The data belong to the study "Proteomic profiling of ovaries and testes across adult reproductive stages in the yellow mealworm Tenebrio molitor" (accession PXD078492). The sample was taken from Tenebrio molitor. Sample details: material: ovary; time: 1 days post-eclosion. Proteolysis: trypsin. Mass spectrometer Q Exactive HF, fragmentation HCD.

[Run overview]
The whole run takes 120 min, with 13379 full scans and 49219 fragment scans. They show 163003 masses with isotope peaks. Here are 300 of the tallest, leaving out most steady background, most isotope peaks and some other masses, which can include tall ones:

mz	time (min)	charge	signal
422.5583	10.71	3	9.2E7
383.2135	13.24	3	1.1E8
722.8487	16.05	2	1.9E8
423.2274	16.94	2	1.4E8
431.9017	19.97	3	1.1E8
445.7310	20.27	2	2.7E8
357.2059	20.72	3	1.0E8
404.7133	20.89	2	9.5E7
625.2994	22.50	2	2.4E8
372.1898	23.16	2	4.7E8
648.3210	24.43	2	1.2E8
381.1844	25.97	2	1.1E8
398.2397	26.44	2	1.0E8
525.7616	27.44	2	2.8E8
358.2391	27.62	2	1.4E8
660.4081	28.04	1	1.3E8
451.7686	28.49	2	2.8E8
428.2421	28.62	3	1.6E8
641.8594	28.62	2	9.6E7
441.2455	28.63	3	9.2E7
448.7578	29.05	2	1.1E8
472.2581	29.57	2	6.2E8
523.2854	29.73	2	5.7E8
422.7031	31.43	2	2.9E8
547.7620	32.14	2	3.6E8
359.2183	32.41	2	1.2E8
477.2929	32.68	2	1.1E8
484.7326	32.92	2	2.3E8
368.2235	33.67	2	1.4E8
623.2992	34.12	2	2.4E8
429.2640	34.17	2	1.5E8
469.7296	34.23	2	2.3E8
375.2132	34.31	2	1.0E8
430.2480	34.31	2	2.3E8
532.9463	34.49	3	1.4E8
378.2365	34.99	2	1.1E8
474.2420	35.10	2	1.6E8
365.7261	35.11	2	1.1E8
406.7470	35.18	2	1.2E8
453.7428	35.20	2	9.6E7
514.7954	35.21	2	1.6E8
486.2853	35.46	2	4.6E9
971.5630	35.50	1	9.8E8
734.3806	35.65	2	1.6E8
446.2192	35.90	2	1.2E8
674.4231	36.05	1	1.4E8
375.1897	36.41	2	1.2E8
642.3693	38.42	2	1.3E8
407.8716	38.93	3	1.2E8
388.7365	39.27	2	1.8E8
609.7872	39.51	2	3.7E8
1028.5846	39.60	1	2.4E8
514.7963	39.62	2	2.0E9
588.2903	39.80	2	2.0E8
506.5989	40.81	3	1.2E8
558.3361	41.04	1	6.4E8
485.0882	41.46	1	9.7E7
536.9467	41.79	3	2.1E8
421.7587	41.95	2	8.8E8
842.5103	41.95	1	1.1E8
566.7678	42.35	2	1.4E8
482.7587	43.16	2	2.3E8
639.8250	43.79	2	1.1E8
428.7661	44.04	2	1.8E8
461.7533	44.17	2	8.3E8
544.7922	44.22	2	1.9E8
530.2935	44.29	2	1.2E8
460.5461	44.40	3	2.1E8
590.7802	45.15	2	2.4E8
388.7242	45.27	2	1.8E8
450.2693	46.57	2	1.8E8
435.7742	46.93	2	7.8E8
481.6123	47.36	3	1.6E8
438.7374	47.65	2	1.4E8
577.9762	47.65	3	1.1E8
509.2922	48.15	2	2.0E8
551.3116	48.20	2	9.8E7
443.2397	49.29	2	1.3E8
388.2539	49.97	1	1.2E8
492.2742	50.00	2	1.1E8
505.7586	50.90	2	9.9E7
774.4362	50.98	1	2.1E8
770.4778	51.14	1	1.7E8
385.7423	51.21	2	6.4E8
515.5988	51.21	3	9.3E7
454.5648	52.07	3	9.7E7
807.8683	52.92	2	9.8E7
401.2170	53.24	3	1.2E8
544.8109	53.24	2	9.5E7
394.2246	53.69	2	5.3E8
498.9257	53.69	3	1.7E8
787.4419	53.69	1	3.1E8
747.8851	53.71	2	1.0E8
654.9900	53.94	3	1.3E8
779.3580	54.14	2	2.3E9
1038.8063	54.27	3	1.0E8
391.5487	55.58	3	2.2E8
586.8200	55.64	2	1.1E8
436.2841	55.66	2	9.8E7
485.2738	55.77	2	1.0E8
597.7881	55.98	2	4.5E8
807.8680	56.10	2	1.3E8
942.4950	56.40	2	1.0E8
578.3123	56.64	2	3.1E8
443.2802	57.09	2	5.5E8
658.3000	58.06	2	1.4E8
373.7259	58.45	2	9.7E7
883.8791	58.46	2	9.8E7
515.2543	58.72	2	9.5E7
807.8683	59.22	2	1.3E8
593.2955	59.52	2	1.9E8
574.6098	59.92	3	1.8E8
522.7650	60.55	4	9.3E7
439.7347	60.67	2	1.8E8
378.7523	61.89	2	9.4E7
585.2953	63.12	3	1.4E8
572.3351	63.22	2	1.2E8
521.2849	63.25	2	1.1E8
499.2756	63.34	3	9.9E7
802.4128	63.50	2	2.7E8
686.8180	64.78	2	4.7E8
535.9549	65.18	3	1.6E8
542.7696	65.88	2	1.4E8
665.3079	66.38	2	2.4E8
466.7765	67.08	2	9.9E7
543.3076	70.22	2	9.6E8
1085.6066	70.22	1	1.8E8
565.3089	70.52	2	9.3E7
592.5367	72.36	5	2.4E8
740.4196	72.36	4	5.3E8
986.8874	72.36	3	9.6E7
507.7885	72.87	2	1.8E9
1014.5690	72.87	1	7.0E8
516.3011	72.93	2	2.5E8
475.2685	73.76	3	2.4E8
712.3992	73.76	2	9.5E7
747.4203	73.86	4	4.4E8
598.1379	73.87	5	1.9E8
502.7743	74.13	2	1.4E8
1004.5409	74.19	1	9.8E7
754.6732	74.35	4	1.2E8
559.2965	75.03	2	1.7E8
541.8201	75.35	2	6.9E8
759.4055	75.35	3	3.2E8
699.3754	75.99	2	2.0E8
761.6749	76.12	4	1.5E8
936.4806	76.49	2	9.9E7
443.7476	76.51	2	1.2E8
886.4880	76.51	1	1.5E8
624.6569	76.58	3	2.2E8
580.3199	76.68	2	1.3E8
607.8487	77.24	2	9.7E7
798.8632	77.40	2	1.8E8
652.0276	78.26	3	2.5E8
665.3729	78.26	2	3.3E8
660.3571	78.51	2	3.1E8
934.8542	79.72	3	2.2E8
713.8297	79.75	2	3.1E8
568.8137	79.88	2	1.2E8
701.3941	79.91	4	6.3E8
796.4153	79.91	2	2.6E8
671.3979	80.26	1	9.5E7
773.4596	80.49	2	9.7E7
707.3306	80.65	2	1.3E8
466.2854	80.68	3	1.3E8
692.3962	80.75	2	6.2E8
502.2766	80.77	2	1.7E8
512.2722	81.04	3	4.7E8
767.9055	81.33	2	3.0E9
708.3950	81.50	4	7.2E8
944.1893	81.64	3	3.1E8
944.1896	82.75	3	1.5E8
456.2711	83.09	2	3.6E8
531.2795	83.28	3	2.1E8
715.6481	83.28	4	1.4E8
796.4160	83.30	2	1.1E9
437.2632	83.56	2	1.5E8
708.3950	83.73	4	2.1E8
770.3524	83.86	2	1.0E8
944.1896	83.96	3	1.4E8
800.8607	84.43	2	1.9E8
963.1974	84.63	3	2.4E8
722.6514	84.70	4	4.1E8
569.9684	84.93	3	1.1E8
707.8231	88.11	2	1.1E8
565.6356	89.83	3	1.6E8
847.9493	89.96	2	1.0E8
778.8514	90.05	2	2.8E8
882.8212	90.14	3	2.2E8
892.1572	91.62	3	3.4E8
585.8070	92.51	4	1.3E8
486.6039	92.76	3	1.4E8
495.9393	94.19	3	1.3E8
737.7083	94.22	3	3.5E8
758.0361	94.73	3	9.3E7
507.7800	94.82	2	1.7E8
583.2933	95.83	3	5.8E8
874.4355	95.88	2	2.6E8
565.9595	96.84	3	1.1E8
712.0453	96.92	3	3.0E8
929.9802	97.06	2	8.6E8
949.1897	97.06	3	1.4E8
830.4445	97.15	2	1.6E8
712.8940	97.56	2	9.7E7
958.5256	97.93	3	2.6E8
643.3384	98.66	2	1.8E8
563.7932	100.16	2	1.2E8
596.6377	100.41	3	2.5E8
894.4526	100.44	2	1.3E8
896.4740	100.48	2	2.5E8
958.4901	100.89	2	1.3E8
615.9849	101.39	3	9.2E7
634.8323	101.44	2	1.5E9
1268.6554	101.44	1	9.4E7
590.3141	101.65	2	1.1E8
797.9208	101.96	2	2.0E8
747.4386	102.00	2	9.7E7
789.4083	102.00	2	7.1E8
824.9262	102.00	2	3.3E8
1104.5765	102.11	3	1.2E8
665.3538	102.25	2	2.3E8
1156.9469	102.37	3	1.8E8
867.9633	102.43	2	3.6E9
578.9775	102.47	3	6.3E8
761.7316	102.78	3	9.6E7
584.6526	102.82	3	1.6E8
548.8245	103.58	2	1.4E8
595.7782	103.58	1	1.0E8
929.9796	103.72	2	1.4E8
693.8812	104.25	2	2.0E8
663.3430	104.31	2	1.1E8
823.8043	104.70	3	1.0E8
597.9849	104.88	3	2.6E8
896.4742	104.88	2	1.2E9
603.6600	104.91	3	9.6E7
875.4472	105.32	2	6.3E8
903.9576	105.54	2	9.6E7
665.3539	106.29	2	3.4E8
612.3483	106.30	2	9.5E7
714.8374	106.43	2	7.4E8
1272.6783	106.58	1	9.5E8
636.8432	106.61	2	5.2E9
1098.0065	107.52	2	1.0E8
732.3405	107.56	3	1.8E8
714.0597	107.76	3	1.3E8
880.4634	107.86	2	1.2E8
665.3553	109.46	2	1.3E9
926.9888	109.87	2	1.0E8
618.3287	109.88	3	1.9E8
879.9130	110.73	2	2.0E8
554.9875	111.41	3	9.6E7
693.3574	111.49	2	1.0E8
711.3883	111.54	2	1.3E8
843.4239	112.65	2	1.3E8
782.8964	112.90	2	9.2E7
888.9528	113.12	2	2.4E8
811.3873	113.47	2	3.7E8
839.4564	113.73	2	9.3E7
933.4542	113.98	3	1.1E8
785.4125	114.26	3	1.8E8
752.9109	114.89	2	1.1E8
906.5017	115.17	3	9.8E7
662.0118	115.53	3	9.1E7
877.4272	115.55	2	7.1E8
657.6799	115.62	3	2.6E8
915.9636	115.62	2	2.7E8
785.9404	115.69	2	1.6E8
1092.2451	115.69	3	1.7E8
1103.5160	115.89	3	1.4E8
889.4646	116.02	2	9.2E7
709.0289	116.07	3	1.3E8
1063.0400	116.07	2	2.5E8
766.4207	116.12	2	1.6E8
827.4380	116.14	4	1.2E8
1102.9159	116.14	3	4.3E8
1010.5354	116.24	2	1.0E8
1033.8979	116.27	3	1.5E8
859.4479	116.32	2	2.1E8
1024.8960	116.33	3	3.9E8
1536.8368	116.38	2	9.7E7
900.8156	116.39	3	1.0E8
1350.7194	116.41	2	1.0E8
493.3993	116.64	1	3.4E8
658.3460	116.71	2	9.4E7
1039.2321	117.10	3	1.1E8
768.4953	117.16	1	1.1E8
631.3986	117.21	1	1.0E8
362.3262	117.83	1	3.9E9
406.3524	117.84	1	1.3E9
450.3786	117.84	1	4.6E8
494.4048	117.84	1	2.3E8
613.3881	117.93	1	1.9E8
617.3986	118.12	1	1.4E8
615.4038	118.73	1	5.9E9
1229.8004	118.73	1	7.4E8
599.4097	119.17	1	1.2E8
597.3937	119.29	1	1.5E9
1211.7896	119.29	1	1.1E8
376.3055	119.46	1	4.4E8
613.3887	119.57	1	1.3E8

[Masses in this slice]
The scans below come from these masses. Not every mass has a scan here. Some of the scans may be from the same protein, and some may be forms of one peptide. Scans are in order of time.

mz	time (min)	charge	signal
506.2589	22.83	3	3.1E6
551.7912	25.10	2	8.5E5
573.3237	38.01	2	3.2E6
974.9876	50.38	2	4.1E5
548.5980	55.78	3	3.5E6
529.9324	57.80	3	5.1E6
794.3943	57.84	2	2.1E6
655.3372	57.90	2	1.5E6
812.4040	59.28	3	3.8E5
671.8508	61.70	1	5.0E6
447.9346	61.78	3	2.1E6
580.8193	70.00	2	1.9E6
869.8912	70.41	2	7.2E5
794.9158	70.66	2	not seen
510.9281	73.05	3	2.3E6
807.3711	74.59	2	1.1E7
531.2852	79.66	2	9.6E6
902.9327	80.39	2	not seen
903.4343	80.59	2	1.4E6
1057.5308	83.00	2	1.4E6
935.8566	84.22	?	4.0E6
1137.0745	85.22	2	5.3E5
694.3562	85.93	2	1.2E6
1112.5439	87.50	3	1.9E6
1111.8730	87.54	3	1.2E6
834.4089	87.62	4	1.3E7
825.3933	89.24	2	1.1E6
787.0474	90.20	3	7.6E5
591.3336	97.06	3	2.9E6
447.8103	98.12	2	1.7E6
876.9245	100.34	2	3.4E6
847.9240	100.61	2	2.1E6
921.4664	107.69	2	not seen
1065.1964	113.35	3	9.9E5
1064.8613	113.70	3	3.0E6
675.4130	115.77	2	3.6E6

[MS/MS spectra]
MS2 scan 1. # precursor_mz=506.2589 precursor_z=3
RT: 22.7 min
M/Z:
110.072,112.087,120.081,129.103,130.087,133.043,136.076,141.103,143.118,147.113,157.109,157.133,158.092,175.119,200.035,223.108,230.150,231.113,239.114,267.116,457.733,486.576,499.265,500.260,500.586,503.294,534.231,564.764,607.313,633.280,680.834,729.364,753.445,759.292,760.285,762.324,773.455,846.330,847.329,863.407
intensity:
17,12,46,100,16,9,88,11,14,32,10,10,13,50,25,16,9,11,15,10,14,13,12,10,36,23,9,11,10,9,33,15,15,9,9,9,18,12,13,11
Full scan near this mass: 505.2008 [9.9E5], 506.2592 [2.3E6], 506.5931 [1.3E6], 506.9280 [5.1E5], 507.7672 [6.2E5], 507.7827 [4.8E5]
Top candidate: RPSSWREDNITR [fairly confident, 90%]
From: peptidylprolyl isomerase (GEV33_010376, A0A8J6HCT0)
Assigned peaks: {"immonium R-NH3": 112.087, "y1-H2O": 157.109, "y1-NH3": 158.092, "y1": 175.119, "precursor-H2O^3": 500.260, "precursor-NH3^3": 500.586, "y4": 503.294, "b9^2": 564.764, "y11^2": 680.834, "y6-H2O": 729.364}

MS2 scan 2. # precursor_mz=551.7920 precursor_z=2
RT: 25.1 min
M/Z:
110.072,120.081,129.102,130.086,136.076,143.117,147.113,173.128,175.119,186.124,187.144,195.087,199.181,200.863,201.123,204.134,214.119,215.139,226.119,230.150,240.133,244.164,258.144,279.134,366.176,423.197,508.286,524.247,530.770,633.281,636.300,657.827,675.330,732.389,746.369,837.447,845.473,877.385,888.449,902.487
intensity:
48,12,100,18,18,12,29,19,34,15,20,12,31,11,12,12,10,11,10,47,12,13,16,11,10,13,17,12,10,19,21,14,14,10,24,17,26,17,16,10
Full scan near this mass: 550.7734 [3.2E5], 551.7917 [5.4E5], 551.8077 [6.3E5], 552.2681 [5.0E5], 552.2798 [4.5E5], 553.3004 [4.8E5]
Top candidate: LTNVNVEEGK [fairly confident, 90%]
From: non-specific serine/threonine protein kinase (GEV33_009698, A0A8J6LAL0)
Assigned peaks: {"y1-H2O": 129.102, "y1-NH3": 130.086, "y1": 147.113, "y2-H2O": 186.124, "a2": 187.144, "y2": 204.134, "b2": 215.139, "y6": 675.330, "y8": 888.449}

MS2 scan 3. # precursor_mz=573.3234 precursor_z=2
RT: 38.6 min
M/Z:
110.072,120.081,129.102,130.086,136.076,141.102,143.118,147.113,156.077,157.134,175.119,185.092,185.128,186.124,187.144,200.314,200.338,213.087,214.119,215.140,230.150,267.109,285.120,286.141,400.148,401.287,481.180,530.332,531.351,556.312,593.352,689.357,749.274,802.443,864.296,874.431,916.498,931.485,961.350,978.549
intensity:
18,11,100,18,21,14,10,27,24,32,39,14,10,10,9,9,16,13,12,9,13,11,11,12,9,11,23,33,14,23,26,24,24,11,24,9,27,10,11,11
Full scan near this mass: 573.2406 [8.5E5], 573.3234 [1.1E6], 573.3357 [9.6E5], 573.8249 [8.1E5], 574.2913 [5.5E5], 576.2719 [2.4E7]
Top candidate: TKEEALDLVK [tentative, 60%]
From: peptidylprolyl isomerase (GEV33_010376, A0A8J6HCT0), if the peptide is right
Assigned peaks: {"y1-H2O": 129.102, "y1-NH3": 130.086, "y1": 147.113, "b2": 230.150, "y8": 916.498}

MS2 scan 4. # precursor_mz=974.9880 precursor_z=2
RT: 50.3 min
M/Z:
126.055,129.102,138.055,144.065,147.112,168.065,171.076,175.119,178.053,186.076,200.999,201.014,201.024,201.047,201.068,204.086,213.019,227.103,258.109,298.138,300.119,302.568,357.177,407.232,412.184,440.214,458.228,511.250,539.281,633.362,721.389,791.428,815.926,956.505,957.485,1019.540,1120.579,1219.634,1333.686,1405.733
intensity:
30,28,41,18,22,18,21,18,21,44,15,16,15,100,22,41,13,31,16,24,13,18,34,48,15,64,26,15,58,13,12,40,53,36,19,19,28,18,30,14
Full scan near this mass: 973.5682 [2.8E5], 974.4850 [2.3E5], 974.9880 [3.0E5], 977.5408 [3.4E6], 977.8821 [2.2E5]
Top candidate: STEPEANVTGLQEGKPYK as its M+1 isotope [fairly confident, 90%]
From: non-specific serine/threonine protein kinase (GEV33_009698, A0A8J6LAL0)
Assigned peaks: {"y1-H2O": 129.102, "y1": 147.112, "b2-H2O": 171.076, "internal-PEA": 298.138, "b3-H2O": 300.119, "y3": 407.232, "internal-PEAN": 412.184, "internal-PEANV": 511.250, "y6": 721.389, "y15^2": 815.926, "y9": 1019.540, "y10": 1120.579, "y12": 1333.686}

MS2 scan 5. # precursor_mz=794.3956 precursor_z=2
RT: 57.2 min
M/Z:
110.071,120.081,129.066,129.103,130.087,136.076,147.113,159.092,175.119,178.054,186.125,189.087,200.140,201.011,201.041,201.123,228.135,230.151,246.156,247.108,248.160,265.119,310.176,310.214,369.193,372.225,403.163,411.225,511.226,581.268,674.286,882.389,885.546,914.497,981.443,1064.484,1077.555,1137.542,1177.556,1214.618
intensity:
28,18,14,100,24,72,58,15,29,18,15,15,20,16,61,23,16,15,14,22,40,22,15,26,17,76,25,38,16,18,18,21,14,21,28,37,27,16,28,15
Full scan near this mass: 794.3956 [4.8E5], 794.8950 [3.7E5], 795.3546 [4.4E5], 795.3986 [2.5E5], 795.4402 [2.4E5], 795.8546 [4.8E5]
Top candidate: STGQHYYLNIYTK [confident, 99%]
From: peptidylprolyl isomerase (GEV33_010376, A0A8J6HCT0)
Assigned peaks: {"immonium H": 110.071, "y1-H2O": 129.103, "y1-NH3": 130.087, "immonium Y": 136.076, "y1": 147.113, "b2": 189.087, "internal-LN-CO": 200.140, "internal-LN": 228.135, "y2-H2O": 230.151, "internal-YT-H2O": 247.108, "y2": 248.160, "internal-YT": 265.119, "y3": 411.225, "b5": 511.226, "b6": 674.286, "y7": 914.497, "b9": 1064.484, "y8": 1077.555, "b10": 1177.556, "y9": 1214.618}

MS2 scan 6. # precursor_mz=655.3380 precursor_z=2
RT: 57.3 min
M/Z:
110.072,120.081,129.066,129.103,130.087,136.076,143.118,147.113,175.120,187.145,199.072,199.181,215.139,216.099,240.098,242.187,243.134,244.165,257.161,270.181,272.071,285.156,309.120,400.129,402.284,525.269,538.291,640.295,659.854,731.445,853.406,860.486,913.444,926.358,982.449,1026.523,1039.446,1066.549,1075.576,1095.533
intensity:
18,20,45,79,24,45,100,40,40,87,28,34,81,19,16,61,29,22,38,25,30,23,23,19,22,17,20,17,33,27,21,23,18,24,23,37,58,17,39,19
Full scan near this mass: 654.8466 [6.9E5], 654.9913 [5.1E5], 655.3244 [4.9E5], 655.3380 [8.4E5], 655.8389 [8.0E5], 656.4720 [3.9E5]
Top candidate: TLIENVDYNTK [confident, 99%]
From: non-specific serine/threonine protein kinase (GEV33_009698, A0A8J6LAL0)
Assigned peaks: {"y1-H2O": 129.103, "y1-NH3": 130.087, "immonium Y": 136.076, "y1": 147.113, "a2": 187.145, "b2": 215.139, "y4": 525.269, "y5": 640.295, "y7": 853.406, "y8": 982.449, "y9": 1095.533}
Probable co-eluting peptide: EC(cam)QQVSGVSQETIDKVR, charge 3, m/z 654.99; its peaks: y1 175.120, y3 402.284, y6 731.445, y7 860.486, y9 1075.576

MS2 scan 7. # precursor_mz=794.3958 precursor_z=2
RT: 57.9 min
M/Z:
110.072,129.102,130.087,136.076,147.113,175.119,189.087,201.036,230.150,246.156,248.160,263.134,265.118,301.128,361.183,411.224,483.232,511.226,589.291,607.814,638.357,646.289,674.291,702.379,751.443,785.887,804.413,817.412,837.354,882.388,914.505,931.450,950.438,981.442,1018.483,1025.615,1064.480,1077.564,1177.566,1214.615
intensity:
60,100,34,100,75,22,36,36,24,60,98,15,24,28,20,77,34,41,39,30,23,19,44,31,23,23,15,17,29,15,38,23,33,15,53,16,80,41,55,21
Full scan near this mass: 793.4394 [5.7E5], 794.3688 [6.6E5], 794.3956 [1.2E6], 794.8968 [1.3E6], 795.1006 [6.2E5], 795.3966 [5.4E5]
Same precursor as scan 5. Shared peaks include that scan's b9, b10, y1, y2, y3, y7, y8 and y9.
Top candidate: STGQHYYLNIYTK [confident, 99%]
From: peptidylprolyl isomerase (GEV33_010376, A0A8J6HCT0)
Assigned peaks: {"immonium H": 110.072, "y1-H2O": 129.102, "y1-NH3": 130.087, "immonium Y": 136.076, "y1": 147.113, "b2": 189.087, "y2-H2O": 230.150, "y2": 248.160, "internal-YT": 265.118, "internal-HY": 301.128, "y3": 411.224, "a5": 483.232, "b5": 511.226, "b10^2": 589.291, "y9^2": 607.814, "y5": 638.357, "b6": 674.291, "y6": 751.443, "precursor-NH3^2": 785.887, "b7": 837.354, "y7": 914.505, "b8": 950.438, "b9": 1064.480, "y8": 1077.564, "b10": 1177.566, "y9": 1214.615}

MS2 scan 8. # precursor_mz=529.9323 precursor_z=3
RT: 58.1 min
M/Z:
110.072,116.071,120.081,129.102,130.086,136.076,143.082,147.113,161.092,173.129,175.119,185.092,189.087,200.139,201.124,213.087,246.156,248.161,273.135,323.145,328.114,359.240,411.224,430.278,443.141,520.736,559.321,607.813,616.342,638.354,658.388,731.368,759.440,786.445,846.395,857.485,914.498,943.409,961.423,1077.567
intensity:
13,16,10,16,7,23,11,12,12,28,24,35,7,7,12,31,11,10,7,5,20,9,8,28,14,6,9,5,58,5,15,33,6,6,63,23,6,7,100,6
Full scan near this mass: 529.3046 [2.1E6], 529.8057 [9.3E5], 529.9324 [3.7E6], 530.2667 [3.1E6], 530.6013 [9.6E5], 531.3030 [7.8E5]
Same neutral mass as scan 5, in a different charge state. Recurring here: scan 5's b2, y1, y2, y3, y7 and y8.
Top candidate: STGQHYYLNIYTK [confident, 99%]
From: peptidylprolyl isomerase (GEV33_010376, A0A8J6HCT0)
Assigned peaks: {"immonium H": 110.072, "y2-NH3^2": 116.071, "y1-H2O": 129.102, "y1-NH3": 130.086, "immonium Y": 136.076, "y1": 147.113, "a2": 161.092, "b2": 189.087, "y2": 248.161, "y3": 411.224, "y9^2": 607.813, "y5": 638.354, "y7": 914.498, "y8": 1077.567}

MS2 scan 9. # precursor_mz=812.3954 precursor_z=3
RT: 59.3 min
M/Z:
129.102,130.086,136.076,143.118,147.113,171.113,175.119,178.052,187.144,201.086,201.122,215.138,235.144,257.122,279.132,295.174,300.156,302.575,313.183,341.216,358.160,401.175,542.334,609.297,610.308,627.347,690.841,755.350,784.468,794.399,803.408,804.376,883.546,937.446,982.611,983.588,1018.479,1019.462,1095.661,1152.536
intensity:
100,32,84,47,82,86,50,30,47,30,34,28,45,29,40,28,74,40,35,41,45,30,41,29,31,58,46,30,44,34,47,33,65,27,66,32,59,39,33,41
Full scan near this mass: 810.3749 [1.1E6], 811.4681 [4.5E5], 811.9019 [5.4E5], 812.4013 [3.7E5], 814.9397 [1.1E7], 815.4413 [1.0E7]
Top candidate: VAEVGPQC(cam)NGTVNKLEEGNQYK as its M+1 isotope [tentative, 60%]
From: non-specific serine/threonine protein kinase (GEV33_009698, A0A8J6LAL0), if the peptide is right
Assigned peaks: {"y1-H2O": 129.102, "y1-NH3": 130.086, "immonium Y": 136.076, "a2": 143.118, "y1": 147.113, "b2": 171.113, "b3": 300.156, "y5": 609.297, "y18^2": 1018.479}

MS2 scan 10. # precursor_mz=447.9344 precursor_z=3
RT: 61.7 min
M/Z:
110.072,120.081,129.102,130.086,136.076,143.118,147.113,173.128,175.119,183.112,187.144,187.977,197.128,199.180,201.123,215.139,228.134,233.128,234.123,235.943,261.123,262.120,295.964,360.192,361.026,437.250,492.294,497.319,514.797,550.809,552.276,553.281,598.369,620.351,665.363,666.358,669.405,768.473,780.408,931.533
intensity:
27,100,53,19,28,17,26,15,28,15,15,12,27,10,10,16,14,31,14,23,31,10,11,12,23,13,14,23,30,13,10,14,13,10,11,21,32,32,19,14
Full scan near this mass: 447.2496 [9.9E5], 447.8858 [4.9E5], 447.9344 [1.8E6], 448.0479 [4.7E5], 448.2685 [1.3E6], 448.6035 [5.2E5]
Top candidate: ITVPYVATPKPR [confident, 99%]
From: non-specific serine/threonine protein kinase (GEV33_009698, A0A8J6LAL0)
Assigned peaks: {"immonium Y": 136.076, "y1": 175.119, "a2": 187.144, "b2-H2O": 197.128, "b2": 215.139, "internal-VPY": 360.192, "y4": 497.319, "y9^2": 514.797, "y5": 598.369, "y6": 669.405, "y7": 768.473, "y8": 931.533}

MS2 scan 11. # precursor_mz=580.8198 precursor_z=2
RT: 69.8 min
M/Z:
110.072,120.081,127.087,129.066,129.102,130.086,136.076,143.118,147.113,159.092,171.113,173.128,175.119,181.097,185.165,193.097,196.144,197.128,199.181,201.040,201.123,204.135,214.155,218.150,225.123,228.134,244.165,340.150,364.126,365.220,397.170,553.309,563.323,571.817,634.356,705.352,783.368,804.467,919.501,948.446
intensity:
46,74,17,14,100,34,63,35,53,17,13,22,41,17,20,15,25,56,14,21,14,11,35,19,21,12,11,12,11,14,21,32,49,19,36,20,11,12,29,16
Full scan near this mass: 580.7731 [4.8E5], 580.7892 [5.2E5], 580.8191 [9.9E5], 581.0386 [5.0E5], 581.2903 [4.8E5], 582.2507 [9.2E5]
Top candidate: QIDGLAPTFAK [confident, 99%]
From: non-specific serine/threonine protein kinase (GEV33_009698, A0A8J6LAL0)
Assigned peaks: {"immonium F": 120.081, "y1-H2O": 129.102, "y1-NH3": 130.086, "internal-GL-CO": 143.118, "y1": 147.113, "internal-GL": 171.113, "y2-NH3": 201.123, "a2": 214.155, "y2": 218.150, "b2-NH3": 225.123, "b3-NH3": 340.150, "y3": 365.220, "b4-NH3": 397.170, "y5": 563.323, "precursor-H2O^2": 571.817, "y6": 634.356, "y8": 804.467, "y9": 919.501}

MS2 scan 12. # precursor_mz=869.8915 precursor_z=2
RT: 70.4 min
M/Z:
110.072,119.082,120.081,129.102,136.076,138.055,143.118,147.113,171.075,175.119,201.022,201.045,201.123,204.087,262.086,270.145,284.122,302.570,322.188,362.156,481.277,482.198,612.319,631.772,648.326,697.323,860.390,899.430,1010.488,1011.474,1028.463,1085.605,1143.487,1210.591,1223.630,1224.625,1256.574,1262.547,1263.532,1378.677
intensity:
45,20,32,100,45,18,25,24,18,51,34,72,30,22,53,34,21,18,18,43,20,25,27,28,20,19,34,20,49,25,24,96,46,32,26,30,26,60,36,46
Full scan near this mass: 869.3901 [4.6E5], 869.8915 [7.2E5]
Top candidate: GTADHLDEGVEYEFR as its M+1 isotope [confident, 99%]
From: non-specific serine/threonine protein kinase (GEV33_009698, A0A8J6LAL0)
Assigned peaks: {"immonium H": 110.072, "immonium F": 120.081, "immonium Y": 136.076, "y1": 175.119, "y2": 322.188, "b5": 482.198, "y11^2": 697.323, "precursor-H2O^2": 860.390, "y7": 899.430, "y8": 1028.463, "y9": 1143.487, "y10": 1256.574}

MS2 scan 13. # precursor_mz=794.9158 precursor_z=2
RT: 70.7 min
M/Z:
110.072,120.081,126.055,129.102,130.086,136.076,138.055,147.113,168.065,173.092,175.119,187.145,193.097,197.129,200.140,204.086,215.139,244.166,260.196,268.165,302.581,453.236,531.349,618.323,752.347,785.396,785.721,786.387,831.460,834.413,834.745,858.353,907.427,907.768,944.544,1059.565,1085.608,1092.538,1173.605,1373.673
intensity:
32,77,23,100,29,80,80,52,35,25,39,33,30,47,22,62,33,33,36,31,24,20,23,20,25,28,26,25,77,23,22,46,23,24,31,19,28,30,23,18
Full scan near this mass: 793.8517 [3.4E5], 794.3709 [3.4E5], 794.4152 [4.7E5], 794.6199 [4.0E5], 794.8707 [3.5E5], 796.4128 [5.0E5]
Top candidate: ITAENDLGQDSAIIK as its M+1 isotope [confident, 99%]
From: non-specific serine/threonine protein kinase (GEV33_009698, A0A8J6LAL0)
Assigned peaks: {"y1-H2O": 129.102, "y1-NH3": 130.086, "y1": 147.113, "a2": 187.145, "b2-H2O": 197.129, "b2": 215.139, "y2": 260.196, "b3-H2O": 268.165, "y5": 531.349, "y8": 831.460, "y9": 944.544, "y10": 1059.565, "y11": 1173.605}

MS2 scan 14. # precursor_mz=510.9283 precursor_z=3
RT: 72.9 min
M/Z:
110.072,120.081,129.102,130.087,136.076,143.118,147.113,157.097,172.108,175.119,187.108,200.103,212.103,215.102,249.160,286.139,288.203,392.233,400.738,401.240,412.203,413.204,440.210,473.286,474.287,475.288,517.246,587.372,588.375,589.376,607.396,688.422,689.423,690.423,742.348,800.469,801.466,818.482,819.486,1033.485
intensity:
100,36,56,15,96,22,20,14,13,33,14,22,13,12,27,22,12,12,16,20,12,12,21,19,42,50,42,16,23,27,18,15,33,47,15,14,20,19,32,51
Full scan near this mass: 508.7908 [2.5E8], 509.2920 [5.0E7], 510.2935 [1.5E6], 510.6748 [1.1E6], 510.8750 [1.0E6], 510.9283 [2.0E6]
Top candidate: VDGLIPGHEYQFR [fairly confident, 90%]
From: non-specific serine/threonine protein kinase (GEV33_009698, A0A8J6LAL0)
Assigned peaks: {"immonium H": 110.072, "immonium F": 120.081, "immonium Y": 136.076, "y1": 175.119, "a2": 187.108, "b2": 215.102, "internal-DGL": 286.139, "y6^2": 440.210, "y8^2": 517.246, "y5": 742.348, "y8": 1033.485}

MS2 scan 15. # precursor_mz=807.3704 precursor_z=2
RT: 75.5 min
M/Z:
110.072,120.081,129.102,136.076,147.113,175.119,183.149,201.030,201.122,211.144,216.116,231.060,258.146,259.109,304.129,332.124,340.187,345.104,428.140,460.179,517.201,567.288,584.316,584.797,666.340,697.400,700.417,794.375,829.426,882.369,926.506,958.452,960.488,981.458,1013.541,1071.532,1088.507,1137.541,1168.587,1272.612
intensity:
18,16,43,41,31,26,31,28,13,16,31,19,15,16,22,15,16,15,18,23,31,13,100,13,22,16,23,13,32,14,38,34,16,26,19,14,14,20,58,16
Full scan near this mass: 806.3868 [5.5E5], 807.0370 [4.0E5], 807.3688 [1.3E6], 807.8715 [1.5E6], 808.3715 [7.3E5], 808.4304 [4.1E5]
Top candidate: DDGGTPIEYYQVEK [confident, 99%]
From: non-specific serine/threonine protein kinase (GEV33_009698, A0A8J6LAL0)
Assigned peaks: {"y1-H2O": 129.102, "immonium Y": 136.076, "y1": 147.113, "b2": 231.060, "y2-H2O": 258.146, "internal-PIE": 340.187, "b4": 345.104, "b5-H2O": 428.140, "y9^2": 584.797, "y5": 666.340, "internal-PIEYYQ": 794.375, "y7": 958.452, "y8": 1071.532, "y9": 1168.587}

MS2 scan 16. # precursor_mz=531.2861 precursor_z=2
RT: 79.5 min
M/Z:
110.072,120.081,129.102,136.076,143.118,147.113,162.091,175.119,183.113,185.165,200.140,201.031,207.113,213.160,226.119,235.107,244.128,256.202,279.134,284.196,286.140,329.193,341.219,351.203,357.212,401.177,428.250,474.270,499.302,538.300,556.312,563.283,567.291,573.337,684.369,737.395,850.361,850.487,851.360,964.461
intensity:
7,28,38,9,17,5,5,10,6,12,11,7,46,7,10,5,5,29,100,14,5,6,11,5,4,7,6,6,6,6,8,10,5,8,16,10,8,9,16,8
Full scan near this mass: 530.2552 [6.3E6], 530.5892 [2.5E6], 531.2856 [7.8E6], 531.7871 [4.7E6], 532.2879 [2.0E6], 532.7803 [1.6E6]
Top candidate: LKDTEAVER as its M+1 isotope [tentative, 45%]
From: non-specific serine/threonine protein kinase (GEV33_009698, A0A8J6LAL0), if the peptide is right
Assigned peaks: {"y1": 175.119, "b3": 357.212, "y4": 474.270}

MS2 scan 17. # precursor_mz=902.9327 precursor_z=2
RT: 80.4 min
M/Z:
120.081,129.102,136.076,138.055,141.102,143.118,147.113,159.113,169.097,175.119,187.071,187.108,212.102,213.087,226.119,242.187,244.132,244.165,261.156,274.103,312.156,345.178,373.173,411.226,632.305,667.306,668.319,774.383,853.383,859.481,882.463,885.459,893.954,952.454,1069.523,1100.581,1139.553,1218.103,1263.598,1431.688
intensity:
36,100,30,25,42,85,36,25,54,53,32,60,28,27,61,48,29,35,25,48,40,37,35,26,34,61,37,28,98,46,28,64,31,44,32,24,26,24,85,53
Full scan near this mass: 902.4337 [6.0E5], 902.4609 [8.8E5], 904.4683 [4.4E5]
Top candidate: VSGEPAPDVVWYQDNK as its M+1 isotope [confident, 99%]
From: non-specific serine/threonine protein kinase (GEV33_009698, A0A8J6LAL0)
Assigned peaks: {"y1-H2O": 129.102, "immonium Y": 136.076, "y1": 147.113, "a2": 159.113, "b2-H2O": 169.097, "internal-GE": 187.071, "b2": 187.108, "internal-PD": 213.087, "b3-H2O": 226.119, "b3": 244.132, "y2": 261.156, "internal-SGE": 274.103, "internal-PDV": 312.156, "a4": 345.178, "b4": 373.173, "internal-PDVV": 411.226, "y10^2": 632.305, "y5": 667.306, "y6": 853.383, "y7": 952.454, "y10": 1263.598, "y12": 1431.688}

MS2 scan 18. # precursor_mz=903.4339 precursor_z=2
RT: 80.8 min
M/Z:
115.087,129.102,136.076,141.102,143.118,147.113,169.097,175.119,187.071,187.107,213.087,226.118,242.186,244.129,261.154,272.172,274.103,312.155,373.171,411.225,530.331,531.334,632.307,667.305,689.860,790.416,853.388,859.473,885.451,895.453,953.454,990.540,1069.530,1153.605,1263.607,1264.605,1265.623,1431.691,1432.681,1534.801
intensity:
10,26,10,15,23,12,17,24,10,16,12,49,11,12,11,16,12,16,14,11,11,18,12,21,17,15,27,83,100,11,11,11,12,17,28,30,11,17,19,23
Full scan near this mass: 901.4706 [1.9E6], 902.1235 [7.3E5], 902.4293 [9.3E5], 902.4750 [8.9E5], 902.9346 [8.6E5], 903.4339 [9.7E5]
Top candidate: VSGEPAPDVVWYQDNK as its M+2 isotope [confident, 99%]
From: non-specific serine/threonine protein kinase (GEV33_009698, A0A8J6LAL0)
Assigned peaks: {"y1-H2O": 129.102, "immonium Y": 136.076, "y1": 147.113, "b2-H2O": 169.097, "b2": 187.107, "b3-H2O": 226.118, "b3": 244.129, "y2": 261.154, "internal-SGE": 274.103, "internal-PDV": 312.155, "b4": 373.171, "internal-PDVV": 411.225, "y10^2": 632.307, "y5": 667.305, "y6": 853.388, "y10": 1263.607, "y10 isotope": 1264.605, "y12": 1431.691}

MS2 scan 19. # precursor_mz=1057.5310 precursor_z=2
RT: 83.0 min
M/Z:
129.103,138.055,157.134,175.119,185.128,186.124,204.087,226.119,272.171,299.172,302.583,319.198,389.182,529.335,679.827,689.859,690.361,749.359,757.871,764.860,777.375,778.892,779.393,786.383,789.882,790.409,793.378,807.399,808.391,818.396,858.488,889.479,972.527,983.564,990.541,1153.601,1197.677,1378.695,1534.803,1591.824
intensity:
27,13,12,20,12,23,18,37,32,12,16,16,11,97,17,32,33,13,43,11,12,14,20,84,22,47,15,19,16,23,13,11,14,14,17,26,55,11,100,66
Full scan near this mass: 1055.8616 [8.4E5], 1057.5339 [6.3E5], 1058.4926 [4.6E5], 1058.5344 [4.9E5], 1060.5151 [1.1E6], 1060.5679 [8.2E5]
Top candidate: AINSEGESEPLETEVPITAK [fairly confident, 90%]
From: non-specific serine/threonine protein kinase (GEV33_009698, A0A8J6LAL0)
Assigned peaks: {"y1-H2O": 129.103, "a2": 157.134, "b2": 185.128, "b3": 299.172, "y3": 319.198, "y5": 529.335, "y8": 858.488, "y11": 1197.677}

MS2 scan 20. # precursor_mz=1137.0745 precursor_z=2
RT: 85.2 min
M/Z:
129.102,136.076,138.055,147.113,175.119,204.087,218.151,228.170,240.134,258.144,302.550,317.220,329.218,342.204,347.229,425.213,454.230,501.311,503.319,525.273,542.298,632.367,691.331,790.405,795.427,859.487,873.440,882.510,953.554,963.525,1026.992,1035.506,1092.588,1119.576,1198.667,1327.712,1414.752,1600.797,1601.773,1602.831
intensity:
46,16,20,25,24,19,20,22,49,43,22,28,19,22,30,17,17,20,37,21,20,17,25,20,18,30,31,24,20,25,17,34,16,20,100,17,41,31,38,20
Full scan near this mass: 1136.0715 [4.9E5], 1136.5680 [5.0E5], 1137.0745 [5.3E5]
Top candidate: VSAVNAEGESEPLEAEQTIVAK as its M+2 isotope [fairly confident, 90%]
From: non-specific serine/threonine protein kinase (GEV33_009698, A0A8J6LAL0)
Assigned peaks: {"y1-H2O": 129.102, "y1": 147.113, "y2": 218.151, "b3-H2O": 240.134, "b3": 258.144, "y3": 317.220, "b5-NH3": 454.230, "b6-NH3": 525.273, "b6": 542.298, "y8": 859.487, "y11": 1198.667, "y12": 1327.712, "y13": 1414.752, "y15": 1600.797}

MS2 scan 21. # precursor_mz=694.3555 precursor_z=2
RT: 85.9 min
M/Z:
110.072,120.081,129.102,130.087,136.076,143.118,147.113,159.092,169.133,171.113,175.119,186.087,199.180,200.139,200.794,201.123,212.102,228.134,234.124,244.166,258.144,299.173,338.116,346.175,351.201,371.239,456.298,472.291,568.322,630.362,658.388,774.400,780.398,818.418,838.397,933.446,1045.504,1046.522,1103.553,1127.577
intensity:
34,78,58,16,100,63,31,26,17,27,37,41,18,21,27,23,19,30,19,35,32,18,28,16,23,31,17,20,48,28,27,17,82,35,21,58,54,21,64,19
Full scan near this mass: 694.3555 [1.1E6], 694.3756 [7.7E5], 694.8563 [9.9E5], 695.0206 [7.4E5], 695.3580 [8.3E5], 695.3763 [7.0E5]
Top candidate: YPFTVPDAPGAPR [fairly confident, 90%]
From: non-specific serine/threonine protein kinase (GEV33_009698, A0A8J6LAL0)
Assigned peaks: {"immonium F": 120.081, "immonium Y": 136.076, "y1": 175.119, "internal-PFT": 346.175, "y6": 568.322, "y8": 780.398, "b10": 1045.504, "y11": 1127.577}
Probable co-eluting peptide: IGIGLDC(cam)SVTPVR, charge 2, m/z 693.87; its peaks: b2 171.113, y3 371.239, y4 472.291, y6 658.388, y7 818.418, y8 933.446, y9 1046.522, y10 1103.553

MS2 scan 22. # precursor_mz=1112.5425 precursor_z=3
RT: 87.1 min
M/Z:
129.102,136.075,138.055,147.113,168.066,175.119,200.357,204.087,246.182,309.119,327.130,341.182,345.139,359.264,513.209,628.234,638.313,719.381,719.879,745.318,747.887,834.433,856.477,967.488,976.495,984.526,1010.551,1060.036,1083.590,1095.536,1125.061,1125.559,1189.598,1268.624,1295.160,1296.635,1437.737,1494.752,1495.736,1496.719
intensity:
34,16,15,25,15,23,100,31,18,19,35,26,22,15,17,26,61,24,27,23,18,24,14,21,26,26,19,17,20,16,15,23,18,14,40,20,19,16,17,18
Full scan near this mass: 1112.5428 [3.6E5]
Top candidate: ESQWDVPDKPAEPVSSSGPEQVQC(cam)SHLLVK as its M+2 isotope [fairly confident, 90%]
From: peptidylprolyl isomerase (GEV33_010376, A0A8J6HCT0)
Assigned peaks: {"y1-H2O": 129.102, "y1": 147.113, "y2": 246.182, "b3-H2O": 327.130, "internal-PDK": 341.182, "b3": 345.139, "y3": 359.264, "b4-H2O": 513.209, "b5-H2O": 628.234, "internal-PDKPAE": 638.313, "y12^2": 719.381, "y12^2 isotope": 719.879, "b6": 745.318, "y13^2": 747.887, "y7": 856.477, "y8-NH3": 967.488, "y18^2": 976.495, "y8": 984.526, "y9": 1083.590, "y21^2": 1125.061, "y21^2 isotope": 1125.559, "y24^2": 1295.160, "y12": 1437.737, "y13": 1494.752}

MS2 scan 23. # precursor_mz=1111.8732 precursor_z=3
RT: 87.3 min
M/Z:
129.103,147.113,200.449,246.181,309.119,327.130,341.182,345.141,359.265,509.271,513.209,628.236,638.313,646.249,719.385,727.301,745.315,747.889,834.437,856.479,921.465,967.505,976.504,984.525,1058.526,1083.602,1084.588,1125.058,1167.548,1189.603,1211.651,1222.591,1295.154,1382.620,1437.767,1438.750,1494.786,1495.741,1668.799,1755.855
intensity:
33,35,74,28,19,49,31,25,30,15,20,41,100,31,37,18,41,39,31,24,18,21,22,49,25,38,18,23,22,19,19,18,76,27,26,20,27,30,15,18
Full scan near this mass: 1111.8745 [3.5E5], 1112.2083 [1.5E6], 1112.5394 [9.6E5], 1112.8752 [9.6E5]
Top candidate: ESQWDVPDKPAEPVSSSGPEQVQC(cam)SHLLVK [confident, 99%]
From: peptidylprolyl isomerase (GEV33_010376, A0A8J6HCT0)
Assigned peaks: {"y1-H2O": 129.103, "y1": 147.113, "y2": 246.181, "b3-H2O": 327.130, "internal-PDK": 341.182, "b3": 345.141, "y3": 359.265, "internal-PDKPA": 509.271, "b4-H2O": 513.209, "b5-H2O": 628.236, "internal-PDKPAE": 638.313, "b5": 646.249, "y12^2": 719.385, "b6-H2O": 727.301, "b6": 745.315, "y13^2": 747.889, "y7": 856.479, "y8-NH3": 967.505, "y18^2": 976.504, "y8": 984.525, "y9": 1083.602, "y21^2": 1125.058, "y10": 1211.651, "y24^2": 1295.154, "b12": 1382.620, "y12": 1437.767, "y13": 1494.786, "y16": 1755.855}

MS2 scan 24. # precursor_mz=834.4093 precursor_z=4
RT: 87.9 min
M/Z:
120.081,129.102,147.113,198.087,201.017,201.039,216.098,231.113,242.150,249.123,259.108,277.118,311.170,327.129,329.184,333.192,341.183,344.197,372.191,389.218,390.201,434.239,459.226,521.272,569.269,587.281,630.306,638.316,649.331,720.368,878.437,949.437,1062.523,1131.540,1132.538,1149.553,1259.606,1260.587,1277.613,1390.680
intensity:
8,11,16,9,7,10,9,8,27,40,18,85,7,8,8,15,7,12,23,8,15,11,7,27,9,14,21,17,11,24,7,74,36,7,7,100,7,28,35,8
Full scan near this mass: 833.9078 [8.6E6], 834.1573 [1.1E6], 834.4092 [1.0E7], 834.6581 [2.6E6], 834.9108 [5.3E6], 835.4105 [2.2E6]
Top candidate: ESQWDVPDKPAEPVSSSGPEQVQC(cam)SHLLVK as its M+1 isotope [tentative, 60%]
From: peptidylprolyl isomerase (GEV33_010376, A0A8J6HCT0), if the peptide is right
Assigned peaks: {"y1-H2O": 129.102, "y1": 147.113, "b3-H2O": 327.129, "y16^2": 878.437}

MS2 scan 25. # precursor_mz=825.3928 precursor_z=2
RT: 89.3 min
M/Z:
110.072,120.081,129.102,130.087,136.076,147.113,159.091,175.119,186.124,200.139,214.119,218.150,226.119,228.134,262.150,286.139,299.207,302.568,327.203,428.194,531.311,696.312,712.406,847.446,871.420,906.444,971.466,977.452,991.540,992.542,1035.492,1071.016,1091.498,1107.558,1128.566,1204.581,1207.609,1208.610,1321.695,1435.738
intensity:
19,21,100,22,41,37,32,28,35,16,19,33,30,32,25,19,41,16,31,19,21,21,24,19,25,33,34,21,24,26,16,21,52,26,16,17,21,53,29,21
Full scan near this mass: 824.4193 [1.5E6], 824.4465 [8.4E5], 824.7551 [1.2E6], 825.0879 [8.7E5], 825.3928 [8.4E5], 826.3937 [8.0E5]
Top candidate: ASWTINGDEVLSDSR [fairly confident, 90%]
From: non-specific serine/threonine protein kinase (GEV33_009698, A0A8J6LAL0)
Assigned peaks: {"immonium W": 159.091, "y1": 175.119, "y2": 262.150, "b4-H2O": 428.194, "y9": 977.452, "y10": 1091.498, "y11": 1204.581}

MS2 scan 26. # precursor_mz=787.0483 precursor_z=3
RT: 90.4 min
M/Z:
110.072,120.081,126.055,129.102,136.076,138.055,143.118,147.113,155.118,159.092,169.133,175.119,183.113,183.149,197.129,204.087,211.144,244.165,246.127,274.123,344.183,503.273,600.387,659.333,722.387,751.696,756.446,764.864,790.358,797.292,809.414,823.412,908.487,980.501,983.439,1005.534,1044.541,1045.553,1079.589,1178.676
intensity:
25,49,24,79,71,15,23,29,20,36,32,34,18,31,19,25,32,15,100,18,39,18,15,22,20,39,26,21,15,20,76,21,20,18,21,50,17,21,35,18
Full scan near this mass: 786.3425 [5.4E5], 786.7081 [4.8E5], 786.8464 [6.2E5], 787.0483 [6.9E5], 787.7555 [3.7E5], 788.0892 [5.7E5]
Top candidate: LKWEPPEDDGGEPVSGYVVER as its M+1 isotope [fairly confident, 90%]
From: non-specific serine/threonine protein kinase (GEV33_009698, A0A8J6LAL0)
Assigned peaks: {"immonium Y": 136.076, "immonium W": 159.092, "y1": 175.119, "y9^2": 503.273, "y6": 722.387, "y7": 809.414, "y8": 908.487, "y9": 1005.534}

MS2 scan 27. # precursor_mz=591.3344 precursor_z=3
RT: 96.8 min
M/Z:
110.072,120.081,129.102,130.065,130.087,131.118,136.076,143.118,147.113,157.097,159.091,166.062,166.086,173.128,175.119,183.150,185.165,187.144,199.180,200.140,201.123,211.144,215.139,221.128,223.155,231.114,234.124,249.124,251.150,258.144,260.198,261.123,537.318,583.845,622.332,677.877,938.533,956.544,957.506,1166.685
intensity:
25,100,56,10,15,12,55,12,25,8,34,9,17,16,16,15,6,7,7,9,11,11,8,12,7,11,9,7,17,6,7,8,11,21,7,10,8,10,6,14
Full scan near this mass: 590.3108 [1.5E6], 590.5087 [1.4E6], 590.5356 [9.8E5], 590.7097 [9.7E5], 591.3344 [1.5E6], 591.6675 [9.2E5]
Top candidate: FGWTIPIEASPKPTVK as its M+1 isotope [tentative, 60%]
From: non-specific serine/threonine protein kinase (GEV33_009698, A0A8J6LAL0), if the peptide is right
Assigned peaks: {"immonium F": 120.081, "y1-H2O": 129.102, "y1-NH3": 130.087, "y1": 147.113, "immonium W": 159.091, "y11^2": 583.845, "y9-H2O": 938.533, "y9": 956.544, "y11": 1166.685}

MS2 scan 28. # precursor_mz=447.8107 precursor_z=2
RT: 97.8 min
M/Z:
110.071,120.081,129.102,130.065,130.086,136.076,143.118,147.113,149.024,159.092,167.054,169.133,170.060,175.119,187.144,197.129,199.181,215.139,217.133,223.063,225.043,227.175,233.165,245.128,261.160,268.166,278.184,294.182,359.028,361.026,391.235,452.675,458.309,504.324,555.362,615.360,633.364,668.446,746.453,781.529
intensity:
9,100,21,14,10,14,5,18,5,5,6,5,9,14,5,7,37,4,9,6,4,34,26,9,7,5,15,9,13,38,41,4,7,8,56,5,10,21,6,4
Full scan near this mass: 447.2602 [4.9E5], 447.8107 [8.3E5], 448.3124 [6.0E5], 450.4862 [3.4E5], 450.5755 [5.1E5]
Top candidate: ILLPGILR [confident, 98%]
From: peptidylprolyl isomerase (GEV33_010376, A0A8J6HCT0)
Assigned peaks: {"y1": 175.119, "a2": 199.181, "b2": 227.175, "internal-LPG": 268.166, "y5^2": 278.184, "y4": 458.309, "y5": 555.362, "y6": 668.446, "y7": 781.529}

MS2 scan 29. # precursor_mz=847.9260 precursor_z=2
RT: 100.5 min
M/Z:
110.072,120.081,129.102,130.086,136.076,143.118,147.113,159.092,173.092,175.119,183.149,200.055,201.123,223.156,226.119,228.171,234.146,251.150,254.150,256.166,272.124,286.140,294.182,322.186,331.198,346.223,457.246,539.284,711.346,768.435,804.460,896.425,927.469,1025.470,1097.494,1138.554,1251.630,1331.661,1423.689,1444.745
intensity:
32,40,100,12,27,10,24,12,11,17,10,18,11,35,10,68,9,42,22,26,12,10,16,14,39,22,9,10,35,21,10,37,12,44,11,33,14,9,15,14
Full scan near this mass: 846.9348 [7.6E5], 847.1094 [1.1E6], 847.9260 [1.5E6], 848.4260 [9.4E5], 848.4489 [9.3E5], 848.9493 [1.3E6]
Top candidate: ATVGDLIEGQPYEFR [confident, 99%]
From: non-specific serine/threonine protein kinase (GEV33_009698, A0A8J6LAL0)
Assigned peaks: {"immonium F": 120.081, "immonium Y": 136.076, "b2": 173.092, "y1": 175.119, "b3-H2O": 254.150, "internal-VGD": 272.124, "internal-GDL": 286.140, "y2": 322.186, "b6-H2O": 539.284, "y5": 711.346, "y7": 896.425, "y8": 1025.470, "y9": 1138.554, "y10": 1251.630, "y12": 1423.689}
Probable co-eluting peptide: HLLGYSQQPLTYFK, charge 2, m/z 847.95; its peaks: y1 147.113, b2 251.150, y2 294.182, y3 457.246, y6 768.435, b8 927.469, y11 1331.661, y12 1444.745

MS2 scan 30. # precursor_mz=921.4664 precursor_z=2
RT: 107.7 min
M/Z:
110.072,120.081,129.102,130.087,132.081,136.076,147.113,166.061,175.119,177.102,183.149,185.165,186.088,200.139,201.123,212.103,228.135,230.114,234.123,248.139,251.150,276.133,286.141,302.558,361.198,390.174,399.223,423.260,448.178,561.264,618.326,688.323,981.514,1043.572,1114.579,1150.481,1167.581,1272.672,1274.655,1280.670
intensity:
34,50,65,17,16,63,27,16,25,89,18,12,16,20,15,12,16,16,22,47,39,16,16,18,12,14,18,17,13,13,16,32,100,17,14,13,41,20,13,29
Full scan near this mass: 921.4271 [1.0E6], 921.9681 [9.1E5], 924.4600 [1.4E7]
Top candidate: FDANIIGEPPPTVEWR as its M+1 isotope [fairly confident, 90%]
From: non-specific serine/threonine protein kinase (GEV33_009698, A0A8J6LAL0)
Assigned peaks: {"immonium F": 120.081, "y1": 175.119, "y2": 361.198, "b4": 448.178, "b5": 561.264, "y8": 981.514, "y10": 1167.581, "y11": 1280.670}

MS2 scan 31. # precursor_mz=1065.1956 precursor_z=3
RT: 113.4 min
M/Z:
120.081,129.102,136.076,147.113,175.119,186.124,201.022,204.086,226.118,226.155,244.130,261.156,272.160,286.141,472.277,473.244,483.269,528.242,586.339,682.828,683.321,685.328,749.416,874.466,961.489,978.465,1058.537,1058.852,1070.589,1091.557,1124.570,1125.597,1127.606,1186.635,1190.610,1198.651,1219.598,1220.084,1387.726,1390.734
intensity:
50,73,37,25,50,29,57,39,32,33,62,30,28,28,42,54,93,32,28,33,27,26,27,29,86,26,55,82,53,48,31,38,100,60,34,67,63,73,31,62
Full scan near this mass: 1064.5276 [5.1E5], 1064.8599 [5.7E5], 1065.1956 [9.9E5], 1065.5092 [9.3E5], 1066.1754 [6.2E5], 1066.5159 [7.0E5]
Top candidate: QEDDGNKLIFEC(cam)QLLSNPKPDIQWFR as its M+3 isotope [tentative, 60%]
From: non-specific serine/threonine protein kinase (GEV33_009698, A0A8J6LAL0), if the peptide is right
Assigned peaks: {"immonium F": 120.081, "y1": 175.119, "y5": 749.416, "y7": 961.489, "y9": 1186.635, "y11": 1387.726}

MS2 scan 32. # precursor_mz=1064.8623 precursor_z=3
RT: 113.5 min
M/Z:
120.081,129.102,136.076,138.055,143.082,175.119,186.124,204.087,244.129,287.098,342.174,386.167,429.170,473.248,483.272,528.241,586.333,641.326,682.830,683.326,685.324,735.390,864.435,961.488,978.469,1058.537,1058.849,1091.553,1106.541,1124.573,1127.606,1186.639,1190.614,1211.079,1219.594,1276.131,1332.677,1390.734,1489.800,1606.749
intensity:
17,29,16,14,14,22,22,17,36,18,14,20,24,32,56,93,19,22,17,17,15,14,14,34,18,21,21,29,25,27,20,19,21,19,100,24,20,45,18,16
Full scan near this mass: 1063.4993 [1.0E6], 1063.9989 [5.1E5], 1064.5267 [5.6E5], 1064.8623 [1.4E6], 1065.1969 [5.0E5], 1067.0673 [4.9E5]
Top candidate: QEDDGNKLIFEC(cam)QLLSNPKPDIQWFR as its M+2 isotope [tentative, 60%]
From: non-specific serine/threonine protein kinase (GEV33_009698, A0A8J6LAL0), if the peptide is right
Assigned peaks: {"immonium F": 120.081, "y1": 175.119, "y6": 864.435, "y7": 961.488, "precursor-NH3^3": 1058.537, "b19-H2O^2": 1106.541, "y9": 1186.639}

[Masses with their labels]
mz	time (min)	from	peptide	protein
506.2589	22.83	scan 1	RPSSWREDNITR	peptidylprolyl isomerase (A0A8J6HCT0)
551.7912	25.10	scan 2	LTNVNVEEGK	non-specific serine/threonine protein kinase (A0A8J6LAL0)
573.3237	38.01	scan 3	TKEEALDLVK (uncertain)	peptidylprolyl isomerase (A0A8J6HCT0), if the peptide is right
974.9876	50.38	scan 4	STEPEANVTGLQEGKPYK as its M+1 isotope	non-specific serine/threonine protein kinase (A0A8J6LAL0)
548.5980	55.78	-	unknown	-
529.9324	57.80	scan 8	STGQHYYLNIYTK	peptidylprolyl isomerase (A0A8J6HCT0)
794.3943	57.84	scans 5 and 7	STGQHYYLNIYTK	peptidylprolyl isomerase (A0A8J6HCT0)
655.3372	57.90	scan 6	TLIENVDYNTK	non-specific serine/threonine protein kinase (A0A8J6LAL0)
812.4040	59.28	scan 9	VAEVGPQC(cam)NGTVNKLEEGNQYK as its M+1 isotope (uncertain)	non-specific serine/threonine protein kinase (A0A8J6LAL0), if the peptide is right
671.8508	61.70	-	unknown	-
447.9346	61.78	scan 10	ITVPYVATPKPR	non-specific serine/threonine protein kinase (A0A8J6LAL0)
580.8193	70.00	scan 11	QIDGLAPTFAK	non-specific serine/threonine protein kinase (A0A8J6LAL0)
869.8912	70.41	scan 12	GTADHLDEGVEYEFR as its M+1 isotope	non-specific serine/threonine protein kinase (A0A8J6LAL0)
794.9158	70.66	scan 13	ITAENDLGQDSAIIK as its M+1 isotope	non-specific serine/threonine protein kinase (A0A8J6LAL0)
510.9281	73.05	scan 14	VDGLIPGHEYQFR	non-specific serine/threonine protein kinase (A0A8J6LAL0)
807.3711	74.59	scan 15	DDGGTPIEYYQVEK	non-specific serine/threonine protein kinase (A0A8J6LAL0)
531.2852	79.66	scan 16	LKDTEAVER as its M+1 isotope (only a guess)	non-specific serine/threonine protein kinase (A0A8J6LAL0), if the peptide is right
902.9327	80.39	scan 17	VSGEPAPDVVWYQDNK as its M+1 isotope	non-specific serine/threonine protein kinase (A0A8J6LAL0)
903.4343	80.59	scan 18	VSGEPAPDVVWYQDNK as its M+2 isotope	non-specific serine/threonine protein kinase (A0A8J6LAL0)
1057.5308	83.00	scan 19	AINSEGESEPLETEVPITAK	non-specific serine/threonine protein kinase (A0A8J6LAL0)
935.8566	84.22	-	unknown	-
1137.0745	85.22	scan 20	VSAVNAEGESEPLEAEQTIVAK as its M+2 isotope	non-specific serine/threonine protein kinase (A0A8J6LAL0)
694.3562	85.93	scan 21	YPFTVPDAPGAPR	non-specific serine/threonine protein kinase (A0A8J6LAL0)
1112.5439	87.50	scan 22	ESQWDVPDKPAEPVSSSGPEQVQC(cam)SHLLVK as its M+2 isotope	peptidylprolyl isomerase (A0A8J6HCT0)
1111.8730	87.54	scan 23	ESQWDVPDKPAEPVSSSGPEQVQC(cam)SHLLVK	peptidylprolyl isomerase (A0A8J6HCT0)
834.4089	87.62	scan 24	ESQWDVPDKPAEPVSSSGPEQVQC(cam)SHLLVK as its M+1 isotope (uncertain)	peptidylprolyl isomerase (A0A8J6HCT0), if the peptide is right
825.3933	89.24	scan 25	ASWTINGDEVLSDSR	non-specific serine/threonine protein kinase (A0A8J6LAL0)
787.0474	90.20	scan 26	LKWEPPEDDGGEPVSGYVVER as its M+1 isotope	non-specific serine/threonine protein kinase (A0A8J6LAL0)
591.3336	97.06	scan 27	FGWTIPIEASPKPTVK as its M+1 isotope (uncertain)	non-specific serine/threonine protein kinase (A0A8J6LAL0), if the peptide is right
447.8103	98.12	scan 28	ILLPGILR	peptidylprolyl isomerase (A0A8J6HCT0)
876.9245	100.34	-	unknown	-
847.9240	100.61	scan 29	ATVGDLIEGQPYEFR	non-specific serine/threonine protein kinase (A0A8J6LAL0)
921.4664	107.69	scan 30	FDANIIGEPPPTVEWR as its M+1 isotope	non-specific serine/threonine protein kinase (A0A8J6LAL0)
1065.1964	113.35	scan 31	QEDDGNKLIFEC(cam)QLLSNPKPDIQWFR as its M+3 isotope (uncertain)	non-specific serine/threonine protein kinase (A0A8J6LAL0), if the peptide is right
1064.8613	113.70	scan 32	QEDDGNKLIFEC(cam)QLLSNPKPDIQWFR as its M+2 isotope (uncertain)	non-specific serine/threonine protein kinase (A0A8J6LAL0), if the peptide is right
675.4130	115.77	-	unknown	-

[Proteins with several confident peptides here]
- Scans 1, 5, 7, 8, 22, 23 and 28: 4 peptides of peptidylprolyl isomerase (GEV33_010376, A0A8J6HCT0). These scans cover residues 262-269, 484-526 and 532-543 of its 743 residues. Scans 3 and 24 may belong here too.
- Scans 2, 4, 6, 10, 11, 12, 13, 14, 15, 17, 18, 19, 20, 21, 25, 26, 29 and 30: 17 peptides of non-specific serine/threonine protein kinase (GEV33_009698, A0A8J6LAL0). These scans cover residues 113-123, 752-761, 3573-3590, 3834-3854, 3890-3909, 4183-4204, 4269-4283, 4335-4350, 4467-4479, 4628-4643, 4655-4665, 4728-4741, 4860-4874, 6800-6826, 6969-6981 and 7737-7751 of its 9844 residues. Scans 9, 16, 27, 31 and 32 may belong here too.